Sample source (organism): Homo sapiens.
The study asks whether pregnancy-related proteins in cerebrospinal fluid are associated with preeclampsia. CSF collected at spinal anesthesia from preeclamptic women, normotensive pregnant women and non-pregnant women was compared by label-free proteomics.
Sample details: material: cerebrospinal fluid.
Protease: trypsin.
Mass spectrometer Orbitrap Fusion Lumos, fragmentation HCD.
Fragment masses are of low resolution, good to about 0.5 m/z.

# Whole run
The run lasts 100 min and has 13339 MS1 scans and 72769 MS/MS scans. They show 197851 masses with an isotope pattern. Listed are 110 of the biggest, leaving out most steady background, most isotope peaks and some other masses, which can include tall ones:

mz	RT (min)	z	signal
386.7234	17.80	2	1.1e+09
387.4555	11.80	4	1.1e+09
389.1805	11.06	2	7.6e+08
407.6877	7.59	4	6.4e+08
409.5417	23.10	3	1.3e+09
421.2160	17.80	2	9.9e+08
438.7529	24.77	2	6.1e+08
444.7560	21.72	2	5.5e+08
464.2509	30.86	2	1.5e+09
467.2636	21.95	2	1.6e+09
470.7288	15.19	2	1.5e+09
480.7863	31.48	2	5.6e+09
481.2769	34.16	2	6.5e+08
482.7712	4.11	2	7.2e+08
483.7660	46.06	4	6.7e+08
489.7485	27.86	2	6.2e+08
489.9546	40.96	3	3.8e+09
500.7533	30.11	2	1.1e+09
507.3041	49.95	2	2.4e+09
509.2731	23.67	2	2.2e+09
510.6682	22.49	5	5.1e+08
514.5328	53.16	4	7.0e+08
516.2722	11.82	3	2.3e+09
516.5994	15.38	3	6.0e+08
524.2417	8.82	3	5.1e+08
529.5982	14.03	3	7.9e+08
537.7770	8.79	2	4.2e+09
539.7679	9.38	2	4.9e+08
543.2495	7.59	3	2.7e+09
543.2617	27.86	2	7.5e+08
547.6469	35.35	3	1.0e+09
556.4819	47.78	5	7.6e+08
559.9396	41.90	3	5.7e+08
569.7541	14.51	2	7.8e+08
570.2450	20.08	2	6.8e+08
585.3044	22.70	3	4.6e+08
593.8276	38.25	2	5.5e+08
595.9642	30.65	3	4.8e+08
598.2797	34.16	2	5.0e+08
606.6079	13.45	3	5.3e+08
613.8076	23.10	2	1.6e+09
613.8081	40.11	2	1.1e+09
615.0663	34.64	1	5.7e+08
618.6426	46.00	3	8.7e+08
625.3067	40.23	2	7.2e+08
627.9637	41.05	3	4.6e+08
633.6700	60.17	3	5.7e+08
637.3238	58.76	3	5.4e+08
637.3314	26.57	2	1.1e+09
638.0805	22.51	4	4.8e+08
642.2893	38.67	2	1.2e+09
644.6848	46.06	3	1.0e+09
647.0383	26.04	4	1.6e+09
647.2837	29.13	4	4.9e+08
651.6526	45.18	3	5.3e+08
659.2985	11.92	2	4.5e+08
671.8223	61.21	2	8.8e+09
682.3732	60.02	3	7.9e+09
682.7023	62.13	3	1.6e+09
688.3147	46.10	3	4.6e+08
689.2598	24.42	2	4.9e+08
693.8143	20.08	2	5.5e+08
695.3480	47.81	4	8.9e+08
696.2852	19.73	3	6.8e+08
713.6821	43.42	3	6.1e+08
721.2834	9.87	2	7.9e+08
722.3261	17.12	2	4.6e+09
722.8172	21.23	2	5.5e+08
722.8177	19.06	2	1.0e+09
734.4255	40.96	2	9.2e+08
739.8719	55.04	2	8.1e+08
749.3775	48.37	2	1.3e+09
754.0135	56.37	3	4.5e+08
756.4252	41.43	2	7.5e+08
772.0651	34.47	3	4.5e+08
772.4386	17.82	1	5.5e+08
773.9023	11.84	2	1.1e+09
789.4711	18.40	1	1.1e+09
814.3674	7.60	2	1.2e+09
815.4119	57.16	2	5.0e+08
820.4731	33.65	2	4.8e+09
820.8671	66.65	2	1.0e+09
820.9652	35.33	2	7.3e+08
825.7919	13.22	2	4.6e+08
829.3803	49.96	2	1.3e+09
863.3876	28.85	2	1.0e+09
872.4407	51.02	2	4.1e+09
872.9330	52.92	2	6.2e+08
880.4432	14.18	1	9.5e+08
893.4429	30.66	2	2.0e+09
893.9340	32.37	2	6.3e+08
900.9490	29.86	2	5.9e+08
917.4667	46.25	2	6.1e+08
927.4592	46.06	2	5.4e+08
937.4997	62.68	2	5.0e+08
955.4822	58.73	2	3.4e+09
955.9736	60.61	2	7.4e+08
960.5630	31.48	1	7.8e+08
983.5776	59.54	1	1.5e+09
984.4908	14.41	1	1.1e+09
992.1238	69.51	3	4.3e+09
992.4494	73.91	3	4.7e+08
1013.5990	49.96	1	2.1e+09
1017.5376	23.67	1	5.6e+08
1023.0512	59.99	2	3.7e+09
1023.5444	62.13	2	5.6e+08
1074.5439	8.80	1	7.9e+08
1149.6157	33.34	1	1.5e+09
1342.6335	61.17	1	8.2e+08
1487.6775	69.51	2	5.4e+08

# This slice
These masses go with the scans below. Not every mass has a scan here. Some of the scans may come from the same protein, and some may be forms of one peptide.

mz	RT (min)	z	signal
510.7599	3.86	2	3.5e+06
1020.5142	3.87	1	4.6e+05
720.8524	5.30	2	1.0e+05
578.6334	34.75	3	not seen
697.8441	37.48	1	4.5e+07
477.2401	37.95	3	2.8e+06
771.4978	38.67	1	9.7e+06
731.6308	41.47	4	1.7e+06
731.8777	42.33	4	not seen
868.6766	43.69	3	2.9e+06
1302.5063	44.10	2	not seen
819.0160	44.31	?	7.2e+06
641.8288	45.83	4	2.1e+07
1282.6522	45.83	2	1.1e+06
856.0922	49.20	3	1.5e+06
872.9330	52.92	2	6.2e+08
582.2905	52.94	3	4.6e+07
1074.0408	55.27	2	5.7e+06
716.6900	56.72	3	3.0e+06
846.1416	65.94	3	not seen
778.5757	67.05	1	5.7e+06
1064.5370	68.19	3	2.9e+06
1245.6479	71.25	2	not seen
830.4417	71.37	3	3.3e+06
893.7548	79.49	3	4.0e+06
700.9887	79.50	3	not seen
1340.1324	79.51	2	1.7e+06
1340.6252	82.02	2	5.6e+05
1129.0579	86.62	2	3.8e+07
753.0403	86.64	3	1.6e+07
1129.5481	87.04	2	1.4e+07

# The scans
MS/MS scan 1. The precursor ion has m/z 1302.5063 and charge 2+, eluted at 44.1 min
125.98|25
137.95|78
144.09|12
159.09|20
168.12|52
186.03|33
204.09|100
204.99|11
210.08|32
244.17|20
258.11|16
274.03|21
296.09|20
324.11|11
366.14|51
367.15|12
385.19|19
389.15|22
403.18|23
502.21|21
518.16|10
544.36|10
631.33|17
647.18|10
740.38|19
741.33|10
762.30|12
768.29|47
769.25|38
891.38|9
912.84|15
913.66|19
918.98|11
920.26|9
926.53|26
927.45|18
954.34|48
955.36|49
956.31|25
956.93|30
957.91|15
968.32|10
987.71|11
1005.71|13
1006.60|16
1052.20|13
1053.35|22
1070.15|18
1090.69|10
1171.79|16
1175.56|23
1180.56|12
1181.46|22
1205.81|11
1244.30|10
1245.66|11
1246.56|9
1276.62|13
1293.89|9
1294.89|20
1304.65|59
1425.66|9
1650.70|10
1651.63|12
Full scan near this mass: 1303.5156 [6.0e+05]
Proposed sequence: DTWVEHWPEEDEC(+57.02)Q(+0.98)DEENQK
Estimated confidence: very likely, 90%
Source protein: Complement C3 (C3, P01024)
Identified fragments:
  159.09 imm W
  258.11 y2-NH3
  385.19 b3-H2O
  389.15 y3
  403.18 b3
  502.21 b4
  518.16 y4
  631.33 b5
  647.18 y5
  740.38 a6
  762.30 y6
  768.29 b6
  891.38 y7
  918.98 y14 2+
  954.34 b7
  1180.56 b9
  1650.70 y13
  1651.63 y13 M+1

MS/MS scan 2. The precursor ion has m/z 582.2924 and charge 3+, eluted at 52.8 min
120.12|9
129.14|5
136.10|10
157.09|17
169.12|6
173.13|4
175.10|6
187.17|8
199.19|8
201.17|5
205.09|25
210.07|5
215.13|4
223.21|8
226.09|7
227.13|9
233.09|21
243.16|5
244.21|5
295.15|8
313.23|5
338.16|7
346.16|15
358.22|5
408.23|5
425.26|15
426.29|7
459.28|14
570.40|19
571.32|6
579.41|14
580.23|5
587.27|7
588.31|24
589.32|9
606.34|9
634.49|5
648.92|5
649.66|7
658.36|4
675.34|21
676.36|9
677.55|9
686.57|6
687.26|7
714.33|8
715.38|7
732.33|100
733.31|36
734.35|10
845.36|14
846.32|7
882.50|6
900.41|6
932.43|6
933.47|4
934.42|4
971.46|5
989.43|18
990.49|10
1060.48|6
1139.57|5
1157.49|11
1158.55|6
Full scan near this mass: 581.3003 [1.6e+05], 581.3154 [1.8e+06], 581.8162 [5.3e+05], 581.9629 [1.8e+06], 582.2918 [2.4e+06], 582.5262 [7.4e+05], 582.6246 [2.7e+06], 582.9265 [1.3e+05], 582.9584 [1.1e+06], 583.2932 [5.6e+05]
Proposed sequence: TMLLQPAGSLGSYSYR selected as M+1
Estimated confidence: very likely, 90%
Source protein: Prostaglandin-H2 D-isomerase (PTGDS, P41222)
Identified fragments:
  136.10 imm Y
  157.09 y1-H2O
  175.10 y1
  205.09 a2
  215.13 b2-H2O
  233.09 b2
  338.16 y2
  346.16 b3
  408.23 y3-NH3
  425.26 y3
  459.28 b4
  579.41 y11 2+
  587.27 b5
  588.31 y4
  589.32 y4 M+1
  658.36 y5-NH3
  675.34 y5
  676.36 y5 M+1
  714.33 y6-H2O
  732.33 y6
  733.31 y6 M+1
  845.36 y7
  846.32 y7 M+1
  932.43 y8
  933.47 y8 M+1
  971.46 y9-H2O
  989.43 y9
  990.49 y9 M+1
  1060.48 y10
  1157.49 y11
  1158.55 y11 M+1

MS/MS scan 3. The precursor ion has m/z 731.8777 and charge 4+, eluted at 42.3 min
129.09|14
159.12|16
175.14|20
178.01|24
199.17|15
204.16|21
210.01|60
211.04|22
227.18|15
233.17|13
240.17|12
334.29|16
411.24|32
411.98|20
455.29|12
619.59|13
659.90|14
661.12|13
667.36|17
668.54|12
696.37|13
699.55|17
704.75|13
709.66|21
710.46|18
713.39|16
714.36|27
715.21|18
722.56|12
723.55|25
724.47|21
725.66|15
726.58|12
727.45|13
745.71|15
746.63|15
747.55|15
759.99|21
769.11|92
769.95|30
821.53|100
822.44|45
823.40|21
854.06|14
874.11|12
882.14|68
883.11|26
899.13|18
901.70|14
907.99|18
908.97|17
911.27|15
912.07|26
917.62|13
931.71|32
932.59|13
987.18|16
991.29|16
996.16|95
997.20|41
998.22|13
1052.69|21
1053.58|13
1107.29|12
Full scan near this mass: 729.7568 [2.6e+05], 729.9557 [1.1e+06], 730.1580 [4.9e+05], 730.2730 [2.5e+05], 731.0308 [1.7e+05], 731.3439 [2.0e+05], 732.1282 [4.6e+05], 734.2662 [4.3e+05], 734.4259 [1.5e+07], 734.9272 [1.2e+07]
Proposed sequence: HGSGESSAPLRVETQ(+0.98)PEVQLPGPAPNLR
Estimated confidence: toss-up, 45%
Also possible: HGSGESSAPLRVETQPEVQ(+0.98)LPGPAPNLR, toss-up, 40%; none of these, long shot, 15%
Source protein: Neogenin (NEO1, Q92859)
Identified fragments (top candidate):
  175.14 y1
  334.29 y6 2+
  411.24 y8 2+
  667.36 y6
  704.75 b14 2+
  713.39 b8
  727.45 parent-H2O 4+
  769.11 b15 2+
  821.53 y8
  822.44 y8 M+1
  882.14 y25 3+ or b17 2+
  917.62 y9-NH3 or b27 3+
  931.71 b18 2+
  987.18 b19-H2O 2+
  996.16 b19 2+
  1052.69 b20 2+

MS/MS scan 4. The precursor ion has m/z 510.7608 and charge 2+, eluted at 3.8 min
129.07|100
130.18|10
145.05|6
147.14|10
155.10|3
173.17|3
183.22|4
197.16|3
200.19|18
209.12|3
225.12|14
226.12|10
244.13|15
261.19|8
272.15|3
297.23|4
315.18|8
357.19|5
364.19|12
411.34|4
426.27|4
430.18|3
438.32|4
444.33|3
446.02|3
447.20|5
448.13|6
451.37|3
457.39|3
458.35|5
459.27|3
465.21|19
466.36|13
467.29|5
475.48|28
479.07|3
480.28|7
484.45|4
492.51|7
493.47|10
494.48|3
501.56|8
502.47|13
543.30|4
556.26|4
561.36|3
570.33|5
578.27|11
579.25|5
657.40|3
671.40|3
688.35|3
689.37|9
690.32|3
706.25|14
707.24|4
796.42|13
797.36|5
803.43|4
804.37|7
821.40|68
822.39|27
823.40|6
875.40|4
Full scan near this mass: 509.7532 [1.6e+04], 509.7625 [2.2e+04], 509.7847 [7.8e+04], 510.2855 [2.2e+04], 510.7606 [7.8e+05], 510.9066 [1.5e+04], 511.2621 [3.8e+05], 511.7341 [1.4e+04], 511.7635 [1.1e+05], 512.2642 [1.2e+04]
Proposed sequence: AKDQLTCNK
Estimated confidence: near certain, 99%
Source protein: Complement C3 (C3, P01024)
Identified fragments:
  129.07 y1-H2O
  147.14 y1
  183.22 b2-NH3
  200.19 b2
  244.13 y2-NH3
  261.19 y2
  297.23 b3-H2O
  315.18 b3
  364.19 y3
  426.27 b4-NH3
  447.20 y4-H2O
  465.21 y4
  475.48 y8 2+
  556.26 b5
  561.36 y5-NH3
  578.27 y5
  579.25 y5 M+1
  657.40 b6
  688.35 y6-H2O
  689.37 y6-NH3
  690.32 y6-NH3 M+1
  706.25 y6
  707.24 y6 M+1
  803.43 y7-H2O
  804.37 y7-NH3
  821.40 y7
  822.39 y7 M+1

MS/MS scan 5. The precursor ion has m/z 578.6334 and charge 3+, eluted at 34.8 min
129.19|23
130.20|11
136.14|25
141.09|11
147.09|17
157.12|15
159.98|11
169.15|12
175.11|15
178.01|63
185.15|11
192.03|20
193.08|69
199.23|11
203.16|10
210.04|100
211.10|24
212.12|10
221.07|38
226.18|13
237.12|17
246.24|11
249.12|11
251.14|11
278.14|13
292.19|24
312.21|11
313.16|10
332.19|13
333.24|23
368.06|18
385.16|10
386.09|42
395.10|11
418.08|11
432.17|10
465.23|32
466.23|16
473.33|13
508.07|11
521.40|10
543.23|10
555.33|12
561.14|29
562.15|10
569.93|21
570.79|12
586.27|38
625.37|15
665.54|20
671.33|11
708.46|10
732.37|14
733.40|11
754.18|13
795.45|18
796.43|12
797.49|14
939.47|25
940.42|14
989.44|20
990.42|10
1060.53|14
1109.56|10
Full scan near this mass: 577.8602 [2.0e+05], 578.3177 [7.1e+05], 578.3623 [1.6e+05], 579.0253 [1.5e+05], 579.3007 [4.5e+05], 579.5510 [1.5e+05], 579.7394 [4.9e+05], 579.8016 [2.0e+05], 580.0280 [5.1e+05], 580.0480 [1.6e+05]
Proposed sequence: GYAIGYGIGSPHAQ(+0.98)TIK
Estimated confidence: likely, 75%
Also possible: none of these, long shot, 25%
Source protein: Neogenin (NEO1, Q92859), if the peptide is right
Identified fragments:
  136.14 imm Y
  147.09 y1
  193.08 a2
  203.16 b2-H2O or b4 2+
  221.07 b2
  292.19 b3
  555.33 y11 2+
  625.37 b6
  665.54 y13 2+
  795.45 y7 or b8
  939.47 y9 or b10
  1109.56 y11

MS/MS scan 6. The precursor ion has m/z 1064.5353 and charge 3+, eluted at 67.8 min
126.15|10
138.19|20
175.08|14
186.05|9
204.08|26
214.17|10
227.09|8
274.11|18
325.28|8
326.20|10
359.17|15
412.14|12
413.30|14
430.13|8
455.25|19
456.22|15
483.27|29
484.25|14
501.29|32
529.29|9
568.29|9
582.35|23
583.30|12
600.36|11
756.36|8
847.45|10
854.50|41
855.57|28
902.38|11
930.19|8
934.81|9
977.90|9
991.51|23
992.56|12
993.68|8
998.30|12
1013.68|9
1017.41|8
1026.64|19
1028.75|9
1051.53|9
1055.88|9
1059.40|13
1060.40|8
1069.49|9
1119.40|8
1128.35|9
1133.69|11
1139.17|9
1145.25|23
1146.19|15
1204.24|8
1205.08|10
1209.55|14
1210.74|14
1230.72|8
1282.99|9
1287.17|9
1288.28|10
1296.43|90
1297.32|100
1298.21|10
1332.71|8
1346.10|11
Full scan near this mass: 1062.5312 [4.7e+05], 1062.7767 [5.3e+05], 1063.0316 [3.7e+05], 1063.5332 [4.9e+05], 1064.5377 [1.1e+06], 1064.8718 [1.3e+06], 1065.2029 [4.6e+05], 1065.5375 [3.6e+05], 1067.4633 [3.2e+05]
Proposed sequence: GTEAAAVPEVELSDQPEN(+0.98)TFLHPIIQIDR selected as M+1
Estimated confidence: likely, 80%
Also possible: GTEAAAVPEVELSDQ(+0.98)PENTFLHPIIQIDR selected as M+1, long shot, 5%; none of these, long shot, 15%
Source protein: Thyroxine-binding globulin (SERPINA7, P05543)
Identified fragments (top candidate):
  175.08 y1
  359.17 b4
  412.14 b5-H2O
  430.13 b5
  483.27 b6-H2O
  501.29 b6
  582.35 b7-H2O
  583.30 b7-H2O M+1
  600.36 b7
  756.36 y19 3+
  847.45 y14 2+
  854.50 y7
  855.57 y7 M+1
  991.51 y8
  992.56 y8 M+1
  1133.69 y19 2+
  1287.17 y22-H2O 2+
  1296.43 y22 2+

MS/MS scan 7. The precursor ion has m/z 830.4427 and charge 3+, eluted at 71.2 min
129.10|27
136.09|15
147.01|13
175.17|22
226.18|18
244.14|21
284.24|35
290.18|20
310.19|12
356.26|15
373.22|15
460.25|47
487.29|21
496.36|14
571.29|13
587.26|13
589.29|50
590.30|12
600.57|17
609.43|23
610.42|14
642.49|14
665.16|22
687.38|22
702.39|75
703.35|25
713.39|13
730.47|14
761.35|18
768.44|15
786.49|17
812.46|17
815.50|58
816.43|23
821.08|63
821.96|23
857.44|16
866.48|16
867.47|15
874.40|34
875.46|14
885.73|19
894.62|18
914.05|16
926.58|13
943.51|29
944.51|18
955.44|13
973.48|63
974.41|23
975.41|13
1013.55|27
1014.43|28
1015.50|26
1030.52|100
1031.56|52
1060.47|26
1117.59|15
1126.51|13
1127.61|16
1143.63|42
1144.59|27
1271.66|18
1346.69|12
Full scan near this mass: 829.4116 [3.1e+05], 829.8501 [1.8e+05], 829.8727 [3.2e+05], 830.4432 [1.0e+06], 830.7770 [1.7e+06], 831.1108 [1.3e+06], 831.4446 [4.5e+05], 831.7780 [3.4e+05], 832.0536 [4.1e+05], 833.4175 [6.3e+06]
Proposed sequence: KSDVTETLVSGTQLSQLIEGLDR
Estimated confidence: near certain, 99%
Source protein: Neogenin (NEO1, Q92859)
Identified fragments:
  175.17 y1
  290.18 y2
  460.25 y4
  487.29 b9 2+
  571.29 y5-H2O
  589.29 y5
  590.30 y5 M+1
  702.39 y6
  703.35 y6 M+1
  730.47 b14 2+
  761.35 b7
  815.50 y7
  816.43 y7 M+1
  857.44 b8-NH3
  874.40 b8
  875.46 b8 M+1
  894.62 b17 2+
  943.51 y8
  944.51 y8 M+1
  955.44 b9-H2O
  973.48 b9
  974.41 b9 M+1
  1013.55 y9-NH3
  1030.52 y9
  1031.56 y9 M+1
  1060.47 b10
  1117.59 b11
  1143.63 y10
  1144.59 y10 M+1
  1271.66 y11
  1346.69 b13

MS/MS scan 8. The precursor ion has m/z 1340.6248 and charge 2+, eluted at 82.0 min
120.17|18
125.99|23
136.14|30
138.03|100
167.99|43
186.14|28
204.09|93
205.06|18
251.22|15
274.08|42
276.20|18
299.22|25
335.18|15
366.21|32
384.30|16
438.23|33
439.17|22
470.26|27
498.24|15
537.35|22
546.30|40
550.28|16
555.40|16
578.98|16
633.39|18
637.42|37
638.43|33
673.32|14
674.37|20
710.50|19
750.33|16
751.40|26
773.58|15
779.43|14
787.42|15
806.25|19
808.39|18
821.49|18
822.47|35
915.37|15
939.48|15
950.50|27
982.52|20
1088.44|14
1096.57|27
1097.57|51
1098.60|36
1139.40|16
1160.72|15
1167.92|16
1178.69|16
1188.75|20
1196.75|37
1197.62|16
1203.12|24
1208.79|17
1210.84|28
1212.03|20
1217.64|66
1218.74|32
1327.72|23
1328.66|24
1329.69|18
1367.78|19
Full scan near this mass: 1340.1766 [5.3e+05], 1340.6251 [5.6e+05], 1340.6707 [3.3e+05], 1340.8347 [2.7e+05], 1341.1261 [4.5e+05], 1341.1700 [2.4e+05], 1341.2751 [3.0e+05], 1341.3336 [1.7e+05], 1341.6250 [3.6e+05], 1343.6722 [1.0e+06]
Proposed sequence: YYGGGYGSTQATFMVFQALAQYQ(+0.98)K
Estimated confidence: likely, 65%
Also possible: YYGGGYGSTQATFMVFQ(+0.98)ALAQYQK, long shot, 15%; YYGGGYGSTQATFMVFQALAQ(+0.98)YQK, long shot, 5%; none of these, long shot, 15%
Source protein: Complement C3 (C3, P01024)
Identified fragments (top candidate):
  120.17 imm F
  276.20 y2
  299.22 a2
  366.21 b3-H2O
  384.30 b3
  470.26 a5
  498.24 b5
  550.28 y4-NH3
  751.40 y6
  787.42 b8-H2O
  822.47 y7
  950.50 y8
  1088.44 b11-NH3
  1097.57 y9
  1098.60 y9 M+1
  1178.69 y10-H2O
  1196.75 y10
  1197.62 y10 M+1
  1327.72 y11
  1328.66 y11 M+1

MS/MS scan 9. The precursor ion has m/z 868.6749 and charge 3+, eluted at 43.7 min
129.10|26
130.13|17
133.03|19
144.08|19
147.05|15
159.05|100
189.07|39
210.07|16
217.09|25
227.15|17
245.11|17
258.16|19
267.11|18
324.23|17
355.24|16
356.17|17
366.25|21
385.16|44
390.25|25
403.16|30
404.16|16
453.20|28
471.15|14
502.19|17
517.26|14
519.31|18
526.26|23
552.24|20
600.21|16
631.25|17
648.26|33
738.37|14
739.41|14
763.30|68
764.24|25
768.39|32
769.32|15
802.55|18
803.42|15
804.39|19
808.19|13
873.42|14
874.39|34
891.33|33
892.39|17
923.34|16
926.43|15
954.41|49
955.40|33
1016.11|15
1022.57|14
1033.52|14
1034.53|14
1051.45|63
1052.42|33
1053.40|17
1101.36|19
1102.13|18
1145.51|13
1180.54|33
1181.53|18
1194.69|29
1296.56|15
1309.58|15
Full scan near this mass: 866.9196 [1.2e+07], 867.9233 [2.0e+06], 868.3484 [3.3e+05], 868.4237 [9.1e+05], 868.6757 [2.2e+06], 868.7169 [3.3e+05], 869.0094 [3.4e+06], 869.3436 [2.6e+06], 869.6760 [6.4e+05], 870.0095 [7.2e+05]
Same neutral mass as scan 1, at another charge and at about the same time. A modification may sit on another residue here, which would move the fragments between the two sites. Shared peaks include scan 1's b3, b4, b5, b7 and y7.
Proposed sequence: DTWVEHWPEEDEC(+57.02)QDEENQ(+0.98)K
Estimated confidence: likely, 80%
Also possible: DTWVEHWPEEDEC(+57.02)QDEEN(+0.98)QK, long shot, 20%
Source protein: Complement C3 (C3, P01024)
Identified fragments (top candidate):
  129.10 y1-H2O
  147.05 y1
  159.05 imm W
  189.07 a2
  217.09 b2
  258.16 y2-H2O
  385.16 b3-H2O or b6 2+
  390.25 y3
  403.16 b3
  502.19 b4
  519.31 y4
  526.26 b8 2+ or y8 2+
  631.25 b5
  648.26 y5
  763.30 y6
  764.24 y6 M+1
  873.42 y7-H2O
  874.39 y7-NH3
  891.33 y7
  892.39 y7 M+1
  926.43 a7
  954.41 b7
  955.40 b7 M+1
  1033.52 b8-H2O or y8-H2O
  1051.45 y8 or b8
  1101.36 y17 2+
  1180.54 b9 or y9
  1194.69 y18 2+
  1309.58 b10

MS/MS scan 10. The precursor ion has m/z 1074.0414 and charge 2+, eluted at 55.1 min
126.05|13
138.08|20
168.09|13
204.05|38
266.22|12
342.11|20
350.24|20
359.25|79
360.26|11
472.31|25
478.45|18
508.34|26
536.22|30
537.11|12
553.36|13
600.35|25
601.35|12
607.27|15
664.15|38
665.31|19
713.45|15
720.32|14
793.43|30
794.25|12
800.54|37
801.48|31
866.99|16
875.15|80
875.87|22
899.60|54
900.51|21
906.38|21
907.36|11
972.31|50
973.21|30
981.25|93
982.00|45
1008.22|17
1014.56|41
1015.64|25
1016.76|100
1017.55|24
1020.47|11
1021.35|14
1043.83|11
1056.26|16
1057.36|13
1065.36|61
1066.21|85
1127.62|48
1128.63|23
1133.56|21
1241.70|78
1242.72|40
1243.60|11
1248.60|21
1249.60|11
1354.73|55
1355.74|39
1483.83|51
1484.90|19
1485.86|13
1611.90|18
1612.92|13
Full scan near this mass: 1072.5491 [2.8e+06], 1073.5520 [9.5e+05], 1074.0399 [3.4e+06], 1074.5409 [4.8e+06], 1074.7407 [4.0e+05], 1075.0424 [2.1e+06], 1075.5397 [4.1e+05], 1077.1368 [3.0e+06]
Proposed sequence: DAPDHQELNLDVSLQLPSR
Estimated confidence: near certain, 99%
Source protein: Complement C3 (C3, P01024)
Identified fragments:
  266.22 b3-H2O
  342.11 y3-NH3
  359.25 y3
  360.26 y3 M+1
  472.31 y4
  536.22 b5
  537.11 b5 M+1
  600.35 y5
  601.35 y5 M+1
  664.15 b6
  665.31 b6 M+1
  713.45 y6
  793.43 b7
  794.25 b7 M+1
  800.54 y7
  875.15 y15 2+
  899.60 y8
  900.51 y8 M+1
  906.38 b8
  907.36 b8 M+1
  981.25 y17 2+
  1014.56 y9
  1015.64 y9 M+1
  1016.76 y18 2+
  1020.47 b9
  1065.36 parent-H2O 2+
  1127.62 y10
  1128.63 y10 M+1
  1133.56 b10
  1241.70 y11
  1242.72 y11 M+1
  1248.60 b11
  1249.60 b11 M+1
  1354.73 y12
  1355.74 y12 M+1
  1483.83 y13
  1484.90 y13 M+1
  1611.90 y14
  1612.92 y14 M+1

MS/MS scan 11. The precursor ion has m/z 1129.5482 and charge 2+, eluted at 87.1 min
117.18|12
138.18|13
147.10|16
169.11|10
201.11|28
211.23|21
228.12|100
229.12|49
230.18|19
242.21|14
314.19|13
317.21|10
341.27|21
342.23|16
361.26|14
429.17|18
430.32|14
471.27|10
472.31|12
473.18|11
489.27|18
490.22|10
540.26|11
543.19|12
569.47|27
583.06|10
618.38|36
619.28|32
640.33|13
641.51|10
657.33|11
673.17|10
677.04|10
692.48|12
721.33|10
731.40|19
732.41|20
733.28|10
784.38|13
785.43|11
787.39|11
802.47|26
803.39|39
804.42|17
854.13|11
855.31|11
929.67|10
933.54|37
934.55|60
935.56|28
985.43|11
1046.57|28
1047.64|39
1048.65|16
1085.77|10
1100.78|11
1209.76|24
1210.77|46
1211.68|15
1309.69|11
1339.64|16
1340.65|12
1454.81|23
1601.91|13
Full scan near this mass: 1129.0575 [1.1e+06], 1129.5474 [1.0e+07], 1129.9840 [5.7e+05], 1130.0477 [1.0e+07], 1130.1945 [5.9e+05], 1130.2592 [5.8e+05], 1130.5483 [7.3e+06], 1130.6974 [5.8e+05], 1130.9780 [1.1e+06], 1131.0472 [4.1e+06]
Proposed sequence: VQLSNDFDEYIMAIEQ(+0.98)TIK
Estimated confidence: toss-up, 45%
Also possible: none of these, toss-up, 55%
Source protein: Complement C3 (C3, P01024), if the peptide is right
Identified fragments:
  147.10 y1
  211.23 b2-NH3
  228.12 b2
  242.21 y2-H2O
  341.27 b3
  361.26 y3
  472.31 y4-H2O
  640.33 b6-NH3
  657.33 b6
  732.41 y6
  733.28 y6 M+1
  787.39 b7-NH3
  803.39 y7
  934.55 y8
  935.56 y8 M+1
  1047.64 y9
  1048.65 y9 M+1
  1210.77 y10
  1339.64 y11
  1340.65 y11 M+1
  1454.81 y12
  1601.91 y13

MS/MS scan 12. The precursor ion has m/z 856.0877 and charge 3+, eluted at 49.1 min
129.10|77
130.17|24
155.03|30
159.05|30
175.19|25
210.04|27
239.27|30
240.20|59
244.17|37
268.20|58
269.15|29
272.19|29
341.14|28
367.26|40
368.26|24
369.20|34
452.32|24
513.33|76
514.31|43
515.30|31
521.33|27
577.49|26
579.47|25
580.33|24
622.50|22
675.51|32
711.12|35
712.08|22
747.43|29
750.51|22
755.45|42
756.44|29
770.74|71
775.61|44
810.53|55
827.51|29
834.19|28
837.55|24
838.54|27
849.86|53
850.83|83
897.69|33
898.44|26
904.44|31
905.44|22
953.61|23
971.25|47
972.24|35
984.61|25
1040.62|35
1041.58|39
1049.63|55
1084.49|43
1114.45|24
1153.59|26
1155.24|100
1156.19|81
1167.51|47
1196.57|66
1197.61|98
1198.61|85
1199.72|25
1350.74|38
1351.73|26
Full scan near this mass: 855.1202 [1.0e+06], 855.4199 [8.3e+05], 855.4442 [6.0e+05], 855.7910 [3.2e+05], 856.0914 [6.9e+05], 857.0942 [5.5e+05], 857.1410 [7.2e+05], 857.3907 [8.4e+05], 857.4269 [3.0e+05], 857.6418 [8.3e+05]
Proposed sequence: QKPDGVFQ(+0.98)EDAPVIHQ(+0.98)EMIGGLR
Estimated confidence: likely, 65%
Also possible: Q(+0.98)KPDGVFQEDAPVIHQ(+0.98)EMIGGLR, long shot, 5%; QKPDGVFQEDAPVIHQ(+0.98)EMIGGLR selected as M+1, long shot, 5%; none of these, long shot, 25%
Source protein: Complement C3 (C3, P01024), if the peptide is right
Identified fragments (top candidate):
  129.10 b2 2+
  175.19 y1
  452.32 b4-NH3
  513.33 y14 3+
  521.33 y9 2+
  775.61 y7
  904.44 y8
  905.44 y8 M+1
  1041.58 y9
  1049.63 y19 2+
  1196.57 b22 2+
  1350.74 y12
  1351.73 y12 M+1

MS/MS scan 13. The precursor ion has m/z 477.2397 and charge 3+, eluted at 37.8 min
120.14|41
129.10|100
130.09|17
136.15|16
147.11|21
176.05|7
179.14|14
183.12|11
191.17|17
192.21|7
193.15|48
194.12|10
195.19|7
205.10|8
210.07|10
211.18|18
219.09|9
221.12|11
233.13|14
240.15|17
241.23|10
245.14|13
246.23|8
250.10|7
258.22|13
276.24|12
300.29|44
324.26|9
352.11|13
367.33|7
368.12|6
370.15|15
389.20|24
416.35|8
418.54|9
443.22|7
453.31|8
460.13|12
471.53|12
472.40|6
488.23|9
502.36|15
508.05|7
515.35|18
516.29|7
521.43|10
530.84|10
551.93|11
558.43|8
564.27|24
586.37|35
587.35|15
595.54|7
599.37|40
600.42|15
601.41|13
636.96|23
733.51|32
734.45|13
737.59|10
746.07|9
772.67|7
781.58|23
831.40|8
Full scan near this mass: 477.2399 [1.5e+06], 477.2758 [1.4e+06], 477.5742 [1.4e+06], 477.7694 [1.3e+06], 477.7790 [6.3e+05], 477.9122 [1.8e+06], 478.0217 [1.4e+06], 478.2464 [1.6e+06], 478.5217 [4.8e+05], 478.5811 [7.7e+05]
Proposed sequence: none found

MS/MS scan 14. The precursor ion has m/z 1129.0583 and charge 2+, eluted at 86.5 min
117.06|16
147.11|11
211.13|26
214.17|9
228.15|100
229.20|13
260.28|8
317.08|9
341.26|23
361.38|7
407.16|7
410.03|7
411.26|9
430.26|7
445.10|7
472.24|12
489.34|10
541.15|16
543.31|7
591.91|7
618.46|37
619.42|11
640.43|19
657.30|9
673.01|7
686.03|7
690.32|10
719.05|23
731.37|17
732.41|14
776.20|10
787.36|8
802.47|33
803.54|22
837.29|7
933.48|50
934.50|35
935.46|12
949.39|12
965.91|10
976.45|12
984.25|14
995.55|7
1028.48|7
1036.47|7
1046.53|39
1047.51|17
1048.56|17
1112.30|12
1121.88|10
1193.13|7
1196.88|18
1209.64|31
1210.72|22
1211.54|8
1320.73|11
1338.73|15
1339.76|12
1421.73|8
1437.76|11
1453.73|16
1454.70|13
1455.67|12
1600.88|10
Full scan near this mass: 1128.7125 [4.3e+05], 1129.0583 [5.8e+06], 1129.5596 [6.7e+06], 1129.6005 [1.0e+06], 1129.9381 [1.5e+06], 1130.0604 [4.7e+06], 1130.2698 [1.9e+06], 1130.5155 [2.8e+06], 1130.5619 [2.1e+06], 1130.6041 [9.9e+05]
Proposed sequence: VQLSNDFDEYIMAIEQTIK
Estimated confidence: near certain, 99%
Source protein: Complement C3 (C3, P01024)
Identified fragments:
  147.11 y1
  211.13 b2-NH3
  228.15 b2
  260.28 y2
  341.26 b3
  361.38 y3
  411.26 b4-NH3
  472.24 y4-NH3
  489.34 y4
  618.46 y5
  619.42 y5 M+1
  640.43 b6-NH3
  657.30 b6
  731.37 y6
  787.36 b7-NH3
  802.47 y7
  803.54 y7 M+1
  933.48 y8
  934.50 y8 M+1
  1028.48 y9-H2O
  1046.53 y9
  1047.51 y9 M+1
  1048.56 b9
  1209.64 y10
  1210.72 y10 M+1
  1211.54 b10
  1320.73 y11-H2O
  1338.73 y11
  1339.76 y11 M+1
  1453.73 y12
  1454.70 y12 M+1
  1455.67 b12
  1600.88 y13

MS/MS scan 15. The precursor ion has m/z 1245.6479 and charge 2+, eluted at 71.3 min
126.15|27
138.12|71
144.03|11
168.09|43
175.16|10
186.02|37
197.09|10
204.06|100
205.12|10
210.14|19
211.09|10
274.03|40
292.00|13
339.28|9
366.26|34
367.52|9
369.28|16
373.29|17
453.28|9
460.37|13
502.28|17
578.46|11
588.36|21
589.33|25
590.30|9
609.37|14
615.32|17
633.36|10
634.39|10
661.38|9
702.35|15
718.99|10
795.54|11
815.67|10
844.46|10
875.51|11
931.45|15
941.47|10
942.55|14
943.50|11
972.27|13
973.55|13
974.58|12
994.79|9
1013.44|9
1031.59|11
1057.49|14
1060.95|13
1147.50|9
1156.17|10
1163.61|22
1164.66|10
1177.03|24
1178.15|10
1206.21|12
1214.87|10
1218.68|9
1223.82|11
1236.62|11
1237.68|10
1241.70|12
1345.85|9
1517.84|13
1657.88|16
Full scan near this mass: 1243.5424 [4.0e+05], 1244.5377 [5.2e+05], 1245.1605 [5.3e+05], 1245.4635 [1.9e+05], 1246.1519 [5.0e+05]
Against scan 7, this peptide measures about 0.97 Da heavier. Recurring here: scan 7's b9, y1, y4, y5 and y6.
Proposed sequence: KSDVTETLVSGTQLSQ(+0.98)LIEGLDR
Estimated confidence: toss-up, 50%
Also possible: KSDVTETLVSGTQ(+0.98)LSQLIEGLDR, long shot, 30%; none of these, long shot, 20%
Source protein: Neogenin (NEO1, Q92859), if the peptide is right
Identified fragments (top candidate):
  175.16 y1
  460.37 y4
  589.33 y5
  590.30 y5 M+1
  702.35 y6
  973.55 b9
  1031.59 y9
  1218.68 b12
  1236.62 parent-H2O 2+
  1517.84 y14
  1657.88 b16-H2O

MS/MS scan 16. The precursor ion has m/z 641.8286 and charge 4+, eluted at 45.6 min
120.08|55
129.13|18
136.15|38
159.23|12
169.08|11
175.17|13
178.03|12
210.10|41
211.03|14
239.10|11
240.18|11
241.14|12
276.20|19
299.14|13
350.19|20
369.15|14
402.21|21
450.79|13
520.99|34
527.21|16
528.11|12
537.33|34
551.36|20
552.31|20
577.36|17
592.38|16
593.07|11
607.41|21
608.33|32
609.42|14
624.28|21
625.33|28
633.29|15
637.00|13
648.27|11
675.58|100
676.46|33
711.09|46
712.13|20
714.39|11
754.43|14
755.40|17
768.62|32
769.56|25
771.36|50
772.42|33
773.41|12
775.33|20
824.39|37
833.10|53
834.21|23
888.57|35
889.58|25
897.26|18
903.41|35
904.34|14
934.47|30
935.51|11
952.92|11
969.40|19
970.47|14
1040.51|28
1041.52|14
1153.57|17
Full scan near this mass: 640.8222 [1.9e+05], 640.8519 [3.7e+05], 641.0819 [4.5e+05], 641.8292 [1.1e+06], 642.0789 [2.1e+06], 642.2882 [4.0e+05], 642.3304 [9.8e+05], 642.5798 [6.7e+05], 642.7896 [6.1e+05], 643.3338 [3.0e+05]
Proposed sequence: QKPDGVFQEDAPVIHQEMIGGLR
Estimated confidence: near certain, 99%
Source protein: Complement C3 (C3, P01024)
Identified fragments:
  120.08 imm F
  129.13 b2 2+
  175.17 y1
  239.10 b2-H2O
  402.21 y4
  450.79 b8 2+ or y12 3+
  520.99 y9 2+
  577.36 y10 2+
  608.33 b11 2+
  625.33 b6
  675.58 y12 2+
  711.09 y13 2+
  755.40 b7-NH3
  768.62 y14 2+
  775.33 y7
  833.10 y15 2+
  897.26 y16 2+
  903.41 y8
  904.34 y8 M+1
  1040.51 y9
  1041.52 y9 M+1
  1153.57 y10

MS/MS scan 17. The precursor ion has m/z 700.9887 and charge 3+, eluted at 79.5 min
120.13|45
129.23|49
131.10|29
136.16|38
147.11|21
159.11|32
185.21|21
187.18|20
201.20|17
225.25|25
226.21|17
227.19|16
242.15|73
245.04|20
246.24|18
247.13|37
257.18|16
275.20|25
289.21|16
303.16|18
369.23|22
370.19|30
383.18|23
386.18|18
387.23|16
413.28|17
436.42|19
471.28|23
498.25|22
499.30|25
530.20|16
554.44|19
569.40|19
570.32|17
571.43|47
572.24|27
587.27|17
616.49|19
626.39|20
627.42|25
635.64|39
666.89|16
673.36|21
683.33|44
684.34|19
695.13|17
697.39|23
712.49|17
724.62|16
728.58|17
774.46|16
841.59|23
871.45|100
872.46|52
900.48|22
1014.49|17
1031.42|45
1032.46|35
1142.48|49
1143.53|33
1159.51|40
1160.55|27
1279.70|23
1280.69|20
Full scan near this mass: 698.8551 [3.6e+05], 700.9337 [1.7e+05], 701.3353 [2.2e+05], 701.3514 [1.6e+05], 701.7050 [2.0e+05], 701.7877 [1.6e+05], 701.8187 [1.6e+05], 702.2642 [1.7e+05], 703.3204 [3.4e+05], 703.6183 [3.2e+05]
Proposed sequence: no reliable match

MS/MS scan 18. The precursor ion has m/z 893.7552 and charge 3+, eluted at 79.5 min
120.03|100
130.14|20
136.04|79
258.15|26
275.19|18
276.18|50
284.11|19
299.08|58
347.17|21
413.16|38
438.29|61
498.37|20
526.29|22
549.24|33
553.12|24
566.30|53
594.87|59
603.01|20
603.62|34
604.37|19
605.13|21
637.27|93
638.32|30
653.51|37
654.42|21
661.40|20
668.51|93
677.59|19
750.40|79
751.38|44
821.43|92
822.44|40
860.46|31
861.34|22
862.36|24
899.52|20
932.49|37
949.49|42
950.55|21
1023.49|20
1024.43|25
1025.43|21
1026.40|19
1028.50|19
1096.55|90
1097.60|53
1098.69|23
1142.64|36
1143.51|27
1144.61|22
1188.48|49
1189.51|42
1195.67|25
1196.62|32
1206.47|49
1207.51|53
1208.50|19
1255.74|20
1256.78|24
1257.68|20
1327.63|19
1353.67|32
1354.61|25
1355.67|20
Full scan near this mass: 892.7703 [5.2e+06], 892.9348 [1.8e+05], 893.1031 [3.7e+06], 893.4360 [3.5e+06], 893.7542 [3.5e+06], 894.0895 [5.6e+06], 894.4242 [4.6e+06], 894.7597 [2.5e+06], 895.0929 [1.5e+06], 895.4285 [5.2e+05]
Proposed sequence: YYGGGYGSTQATFMVFQALAQYQK
Estimated confidence: near certain, 99%
Source protein: Complement C3 (C3, P01024)
Identified fragments:
  120.03 imm F
  130.14 y1-NH3
  136.04 imm Y
  258.15 y2-NH3
  275.19 y2
  284.11 y4 2+
  299.08 a2
  438.29 y3
  549.24 y4-NH3 or y9 2+
  566.30 y4
  594.87 b12-H2O 2+
  603.62 b12 2+
  637.27 y5
  638.32 y5 M+1
  668.51 b13-H2O 2+
  677.59 b13 2+
  750.40 y6
  751.38 y6 M+1
  821.43 y7
  822.44 y7 M+1
  932.49 y8-NH3
  949.49 y8
  950.55 y8 M+1
  1096.55 y9
  1097.60 y9 M+1
  1195.67 y10
  1206.47 b12
  1353.67 b13
  1354.61 b13 M+1

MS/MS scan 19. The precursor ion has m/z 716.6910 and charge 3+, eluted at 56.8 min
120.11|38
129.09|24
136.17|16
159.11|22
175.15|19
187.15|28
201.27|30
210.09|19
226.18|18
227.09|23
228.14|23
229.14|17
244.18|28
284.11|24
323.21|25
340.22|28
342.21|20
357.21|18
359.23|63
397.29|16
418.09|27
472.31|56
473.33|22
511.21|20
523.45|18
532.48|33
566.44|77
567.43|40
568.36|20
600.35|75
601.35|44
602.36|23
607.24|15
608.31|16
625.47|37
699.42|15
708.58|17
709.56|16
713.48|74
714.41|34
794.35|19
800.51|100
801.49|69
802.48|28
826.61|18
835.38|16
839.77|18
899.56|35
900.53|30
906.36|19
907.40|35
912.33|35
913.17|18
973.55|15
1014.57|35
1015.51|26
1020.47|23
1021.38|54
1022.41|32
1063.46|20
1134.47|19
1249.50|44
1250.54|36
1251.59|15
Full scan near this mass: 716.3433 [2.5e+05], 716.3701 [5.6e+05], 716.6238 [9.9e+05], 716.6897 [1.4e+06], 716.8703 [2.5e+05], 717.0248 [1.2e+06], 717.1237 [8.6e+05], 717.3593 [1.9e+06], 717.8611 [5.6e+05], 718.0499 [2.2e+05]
Compared with scan 10, this peptide measures about 0.98 Da heavier. Recurring here: that scan's y3, y4, y5, y6, y7, y8 and y9.
Proposed sequence: DAPDHQ(+0.98)ELNLDVSLQLPSR
Estimated confidence: likely, 80%
Also possible: DAPDHQELN(+0.98)LDVSLQLPSR, long shot, 10%
Source protein: Complement C3 (C3, P01024)
Identified fragments (top candidate):
  159.11 a2
  175.15 y1
  187.15 b2
  244.18 y2-H2O
  284.11 b3
  342.21 y3-NH3
  357.21 y6 2+
  359.23 y3
  472.31 y4
  473.33 y4 M+1
  511.21 b9 2+
  600.35 y5
  625.47 b11 2+
  713.48 y6
  714.41 y6 M+1
  794.35 b7
  800.51 y7
  899.56 y8
  907.40 b8
  1014.57 y9
  1015.51 y9 M+1
  1021.38 b9
  1022.41 b9 M+1
  1134.47 b10
  1249.50 b11
  1250.54 b11 M+1

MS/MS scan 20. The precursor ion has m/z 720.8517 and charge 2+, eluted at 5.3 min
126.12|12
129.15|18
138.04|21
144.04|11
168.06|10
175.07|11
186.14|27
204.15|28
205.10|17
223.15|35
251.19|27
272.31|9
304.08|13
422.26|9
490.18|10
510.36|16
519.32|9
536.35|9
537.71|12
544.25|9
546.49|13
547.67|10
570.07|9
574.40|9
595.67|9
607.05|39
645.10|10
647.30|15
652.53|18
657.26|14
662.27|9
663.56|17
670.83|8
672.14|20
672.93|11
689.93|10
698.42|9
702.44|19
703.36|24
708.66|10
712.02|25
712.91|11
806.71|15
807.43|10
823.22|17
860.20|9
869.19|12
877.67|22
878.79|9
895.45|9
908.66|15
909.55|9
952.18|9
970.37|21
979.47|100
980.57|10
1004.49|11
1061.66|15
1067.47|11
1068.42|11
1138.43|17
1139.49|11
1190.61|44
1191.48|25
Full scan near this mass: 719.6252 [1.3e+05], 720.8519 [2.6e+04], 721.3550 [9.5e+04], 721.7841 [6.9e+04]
Proposed sequence: HIEGETEVHHRP
Estimated confidence: near certain, 99%
Source protein: Cadherin-18 (CDH18, Q13634)
Identified fragments:
  223.15 a2
  251.19 b2
  272.31 y2
  546.49 y4
  652.53 y11 2+
  712.02 parent-H2O 2+
  895.45 b8
  1004.49 y8
  1061.66 y9
  1190.61 y10
  1191.48 y10 M+1

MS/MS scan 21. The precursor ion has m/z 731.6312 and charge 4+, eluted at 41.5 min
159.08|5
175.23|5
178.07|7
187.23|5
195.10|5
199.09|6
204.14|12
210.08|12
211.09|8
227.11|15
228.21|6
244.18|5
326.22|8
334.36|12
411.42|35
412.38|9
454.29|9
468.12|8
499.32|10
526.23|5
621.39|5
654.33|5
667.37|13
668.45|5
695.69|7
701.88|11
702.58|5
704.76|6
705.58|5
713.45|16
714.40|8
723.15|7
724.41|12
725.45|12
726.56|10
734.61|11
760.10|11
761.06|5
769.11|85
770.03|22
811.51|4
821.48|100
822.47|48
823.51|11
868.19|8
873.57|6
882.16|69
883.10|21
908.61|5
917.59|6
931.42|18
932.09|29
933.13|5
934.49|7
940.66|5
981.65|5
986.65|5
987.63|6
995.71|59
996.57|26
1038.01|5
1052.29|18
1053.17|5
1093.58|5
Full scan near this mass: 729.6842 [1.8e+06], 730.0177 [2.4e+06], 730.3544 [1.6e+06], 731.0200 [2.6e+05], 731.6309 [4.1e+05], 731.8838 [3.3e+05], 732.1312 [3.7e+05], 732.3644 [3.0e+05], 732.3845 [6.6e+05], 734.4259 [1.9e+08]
Proposed sequence: HGSGESSAPLRVETQPEVQLPGPAPNLR
Estimated confidence: near certain, 99%
Source protein: Neogenin (NEO1, Q92859)
Identified fragments:
  175.23 y1
  195.10 b2
  334.36 y6 2+
  411.42 y8 2+
  468.12 b5
  499.32 y4
  654.33 b13 2+
  667.37 y6
  668.45 y6 M+1
  701.88 b20 3+
  704.76 b14 2+
  713.45 b8
  714.40 b8 M+1
  724.41 y7
  760.10 b15-H2O 2+
  769.11 b15 2+
  821.48 y8
  822.47 y8 M+1
  882.16 b17 2+
  931.42 b18 2+
  934.49 y9
  995.71 b19 2+
  1052.29 b20 2+

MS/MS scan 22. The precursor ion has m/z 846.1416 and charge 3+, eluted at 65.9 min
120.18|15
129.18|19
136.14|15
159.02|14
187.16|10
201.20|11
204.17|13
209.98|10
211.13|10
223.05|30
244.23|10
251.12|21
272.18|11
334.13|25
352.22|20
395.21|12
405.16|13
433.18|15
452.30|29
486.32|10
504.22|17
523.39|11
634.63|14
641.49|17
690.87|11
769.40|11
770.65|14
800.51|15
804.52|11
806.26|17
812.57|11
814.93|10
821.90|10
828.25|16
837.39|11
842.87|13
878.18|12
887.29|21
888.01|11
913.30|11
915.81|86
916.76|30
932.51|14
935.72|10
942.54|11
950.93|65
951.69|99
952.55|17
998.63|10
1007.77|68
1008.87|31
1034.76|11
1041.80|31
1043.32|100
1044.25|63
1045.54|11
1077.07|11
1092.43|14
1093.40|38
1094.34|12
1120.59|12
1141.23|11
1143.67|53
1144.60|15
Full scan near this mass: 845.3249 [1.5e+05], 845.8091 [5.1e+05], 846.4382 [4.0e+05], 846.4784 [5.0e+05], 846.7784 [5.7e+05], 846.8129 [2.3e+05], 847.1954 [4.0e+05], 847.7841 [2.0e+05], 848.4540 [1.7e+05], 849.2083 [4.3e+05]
Proposed sequence: SYTVAIAGYALAQ(+0.98)MGRLKGPLLNK
Estimated confidence: toss-up, 50%
Also possible: SYTVAIAGYALAQMGRLKGPLLNK selected as M+1, long shot, 30%; none of these, long shot, 20%
Source protein: Complement C3 (C3, P01024), if the peptide is right
Identified fragments (top candidate):
  129.18 y1-H2O
  136.14 imm Y
  244.23 y2-NH3 or y4 2+
  251.12 b2
  334.13 b3-H2O
  352.22 b3
  504.22 b5-H2O
  641.49 y6
  769.40 y7
  770.65 y14 2+
  806.26 y15 2+
  828.25 b16 2+
  915.81 y17 2+
  951.69 y18 2+
  1043.32 y20 2+
  1093.40 y21 2+
  1143.67 y22 2+

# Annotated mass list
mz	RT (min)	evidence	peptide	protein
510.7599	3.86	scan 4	AKDQLTCNK	C3
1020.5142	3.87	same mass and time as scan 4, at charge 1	AKDQLTCNK	C3
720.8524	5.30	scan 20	HIEGETEVHHRP	CDH18
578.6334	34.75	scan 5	GYAIGYGIGSPHAQ(+0.98)TIK (uncertain)	NEO1, if the peptide is right
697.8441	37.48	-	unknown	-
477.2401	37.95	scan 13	unknown	-
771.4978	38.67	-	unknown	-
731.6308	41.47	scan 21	HGSGESSAPLRVETQPEVQLPGPAPNLR	NEO1
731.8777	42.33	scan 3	HGSGESSAPLRVETQ(+0.98)PEVQLPGPAPNLR (site uncertain)	NEO1
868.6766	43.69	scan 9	DTWVEHWPEEDEC(+57.02)QDEENQ(+0.98)K (site uncertain)	C3
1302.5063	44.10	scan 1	DTWVEHWPEEDEC(+57.02)Q(+0.98)DEENQK	C3
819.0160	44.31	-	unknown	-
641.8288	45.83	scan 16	QKPDGVFQEDAPVIHQEMIGGLR	C3
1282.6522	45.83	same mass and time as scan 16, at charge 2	QKPDGVFQEDAPVIHQEMIGGLR	C3
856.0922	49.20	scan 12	QKPDGVFQ(+0.98)EDAPVIHQ(+0.98)EMIGGLR (uncertain)	C3, if the peptide is right
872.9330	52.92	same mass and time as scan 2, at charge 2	TMLLQPAGSLGSYSYR selected as M+1	PTGDS
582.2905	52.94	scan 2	TMLLQPAGSLGSYSYR selected as M+1	PTGDS
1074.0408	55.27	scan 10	DAPDHQELNLDVSLQLPSR	C3
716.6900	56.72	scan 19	DAPDHQ(+0.98)ELNLDVSLQLPSR (site uncertain)	C3
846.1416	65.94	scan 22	SYTVAIAGYALAQ(+0.98)MGRLKGPLLNK (uncertain)	C3, if the peptide is right
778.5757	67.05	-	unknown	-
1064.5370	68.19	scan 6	GTEAAAVPEVELSDQPEN(+0.98)TFLHPIIQIDR selected as M+1 (uncertain)	SERPINA7
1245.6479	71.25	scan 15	KSDVTETLVSGTQLSQ(+0.98)LIEGLDR (uncertain)	NEO1, if the peptide is right
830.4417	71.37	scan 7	KSDVTETLVSGTQLSQLIEGLDR	NEO1
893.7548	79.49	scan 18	YYGGGYGSTQATFMVFQALAQYQK	C3
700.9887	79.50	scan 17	unknown	-
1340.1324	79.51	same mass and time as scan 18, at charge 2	YYGGGYGSTQATFMVFQALAQYQK	C3
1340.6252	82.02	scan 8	YYGGGYGSTQATFMVFQALAQYQ(+0.98)K (site uncertain)	C3
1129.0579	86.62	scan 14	VQLSNDFDEYIMAIEQTIK	C3
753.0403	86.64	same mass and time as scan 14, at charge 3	VQLSNDFDEYIMAIEQTIK	C3
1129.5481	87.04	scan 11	VQLSNDFDEYIMAIEQ(+0.98)TIK (only a guess)	C3, if the peptide is right

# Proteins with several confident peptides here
- Scans 1, 4, 8, 9, 10, 14, 16, 18 and 19: 6 peptides of Complement C3 (C3, P01024). These scans cover residues 1112-1134, 1261-1303, 1352-1360, 1552-1570 and 1625-1644 of its 1663 residues. Scans 11, 12 and 22 may belong here too.
- Scans 3, 7 and 21: 2 peptides of Neogenin (NEO1, Q92859). These scans cover residues 519-546 and 679-701 of its 1461 residues. Scans 5 and 15 may belong here too.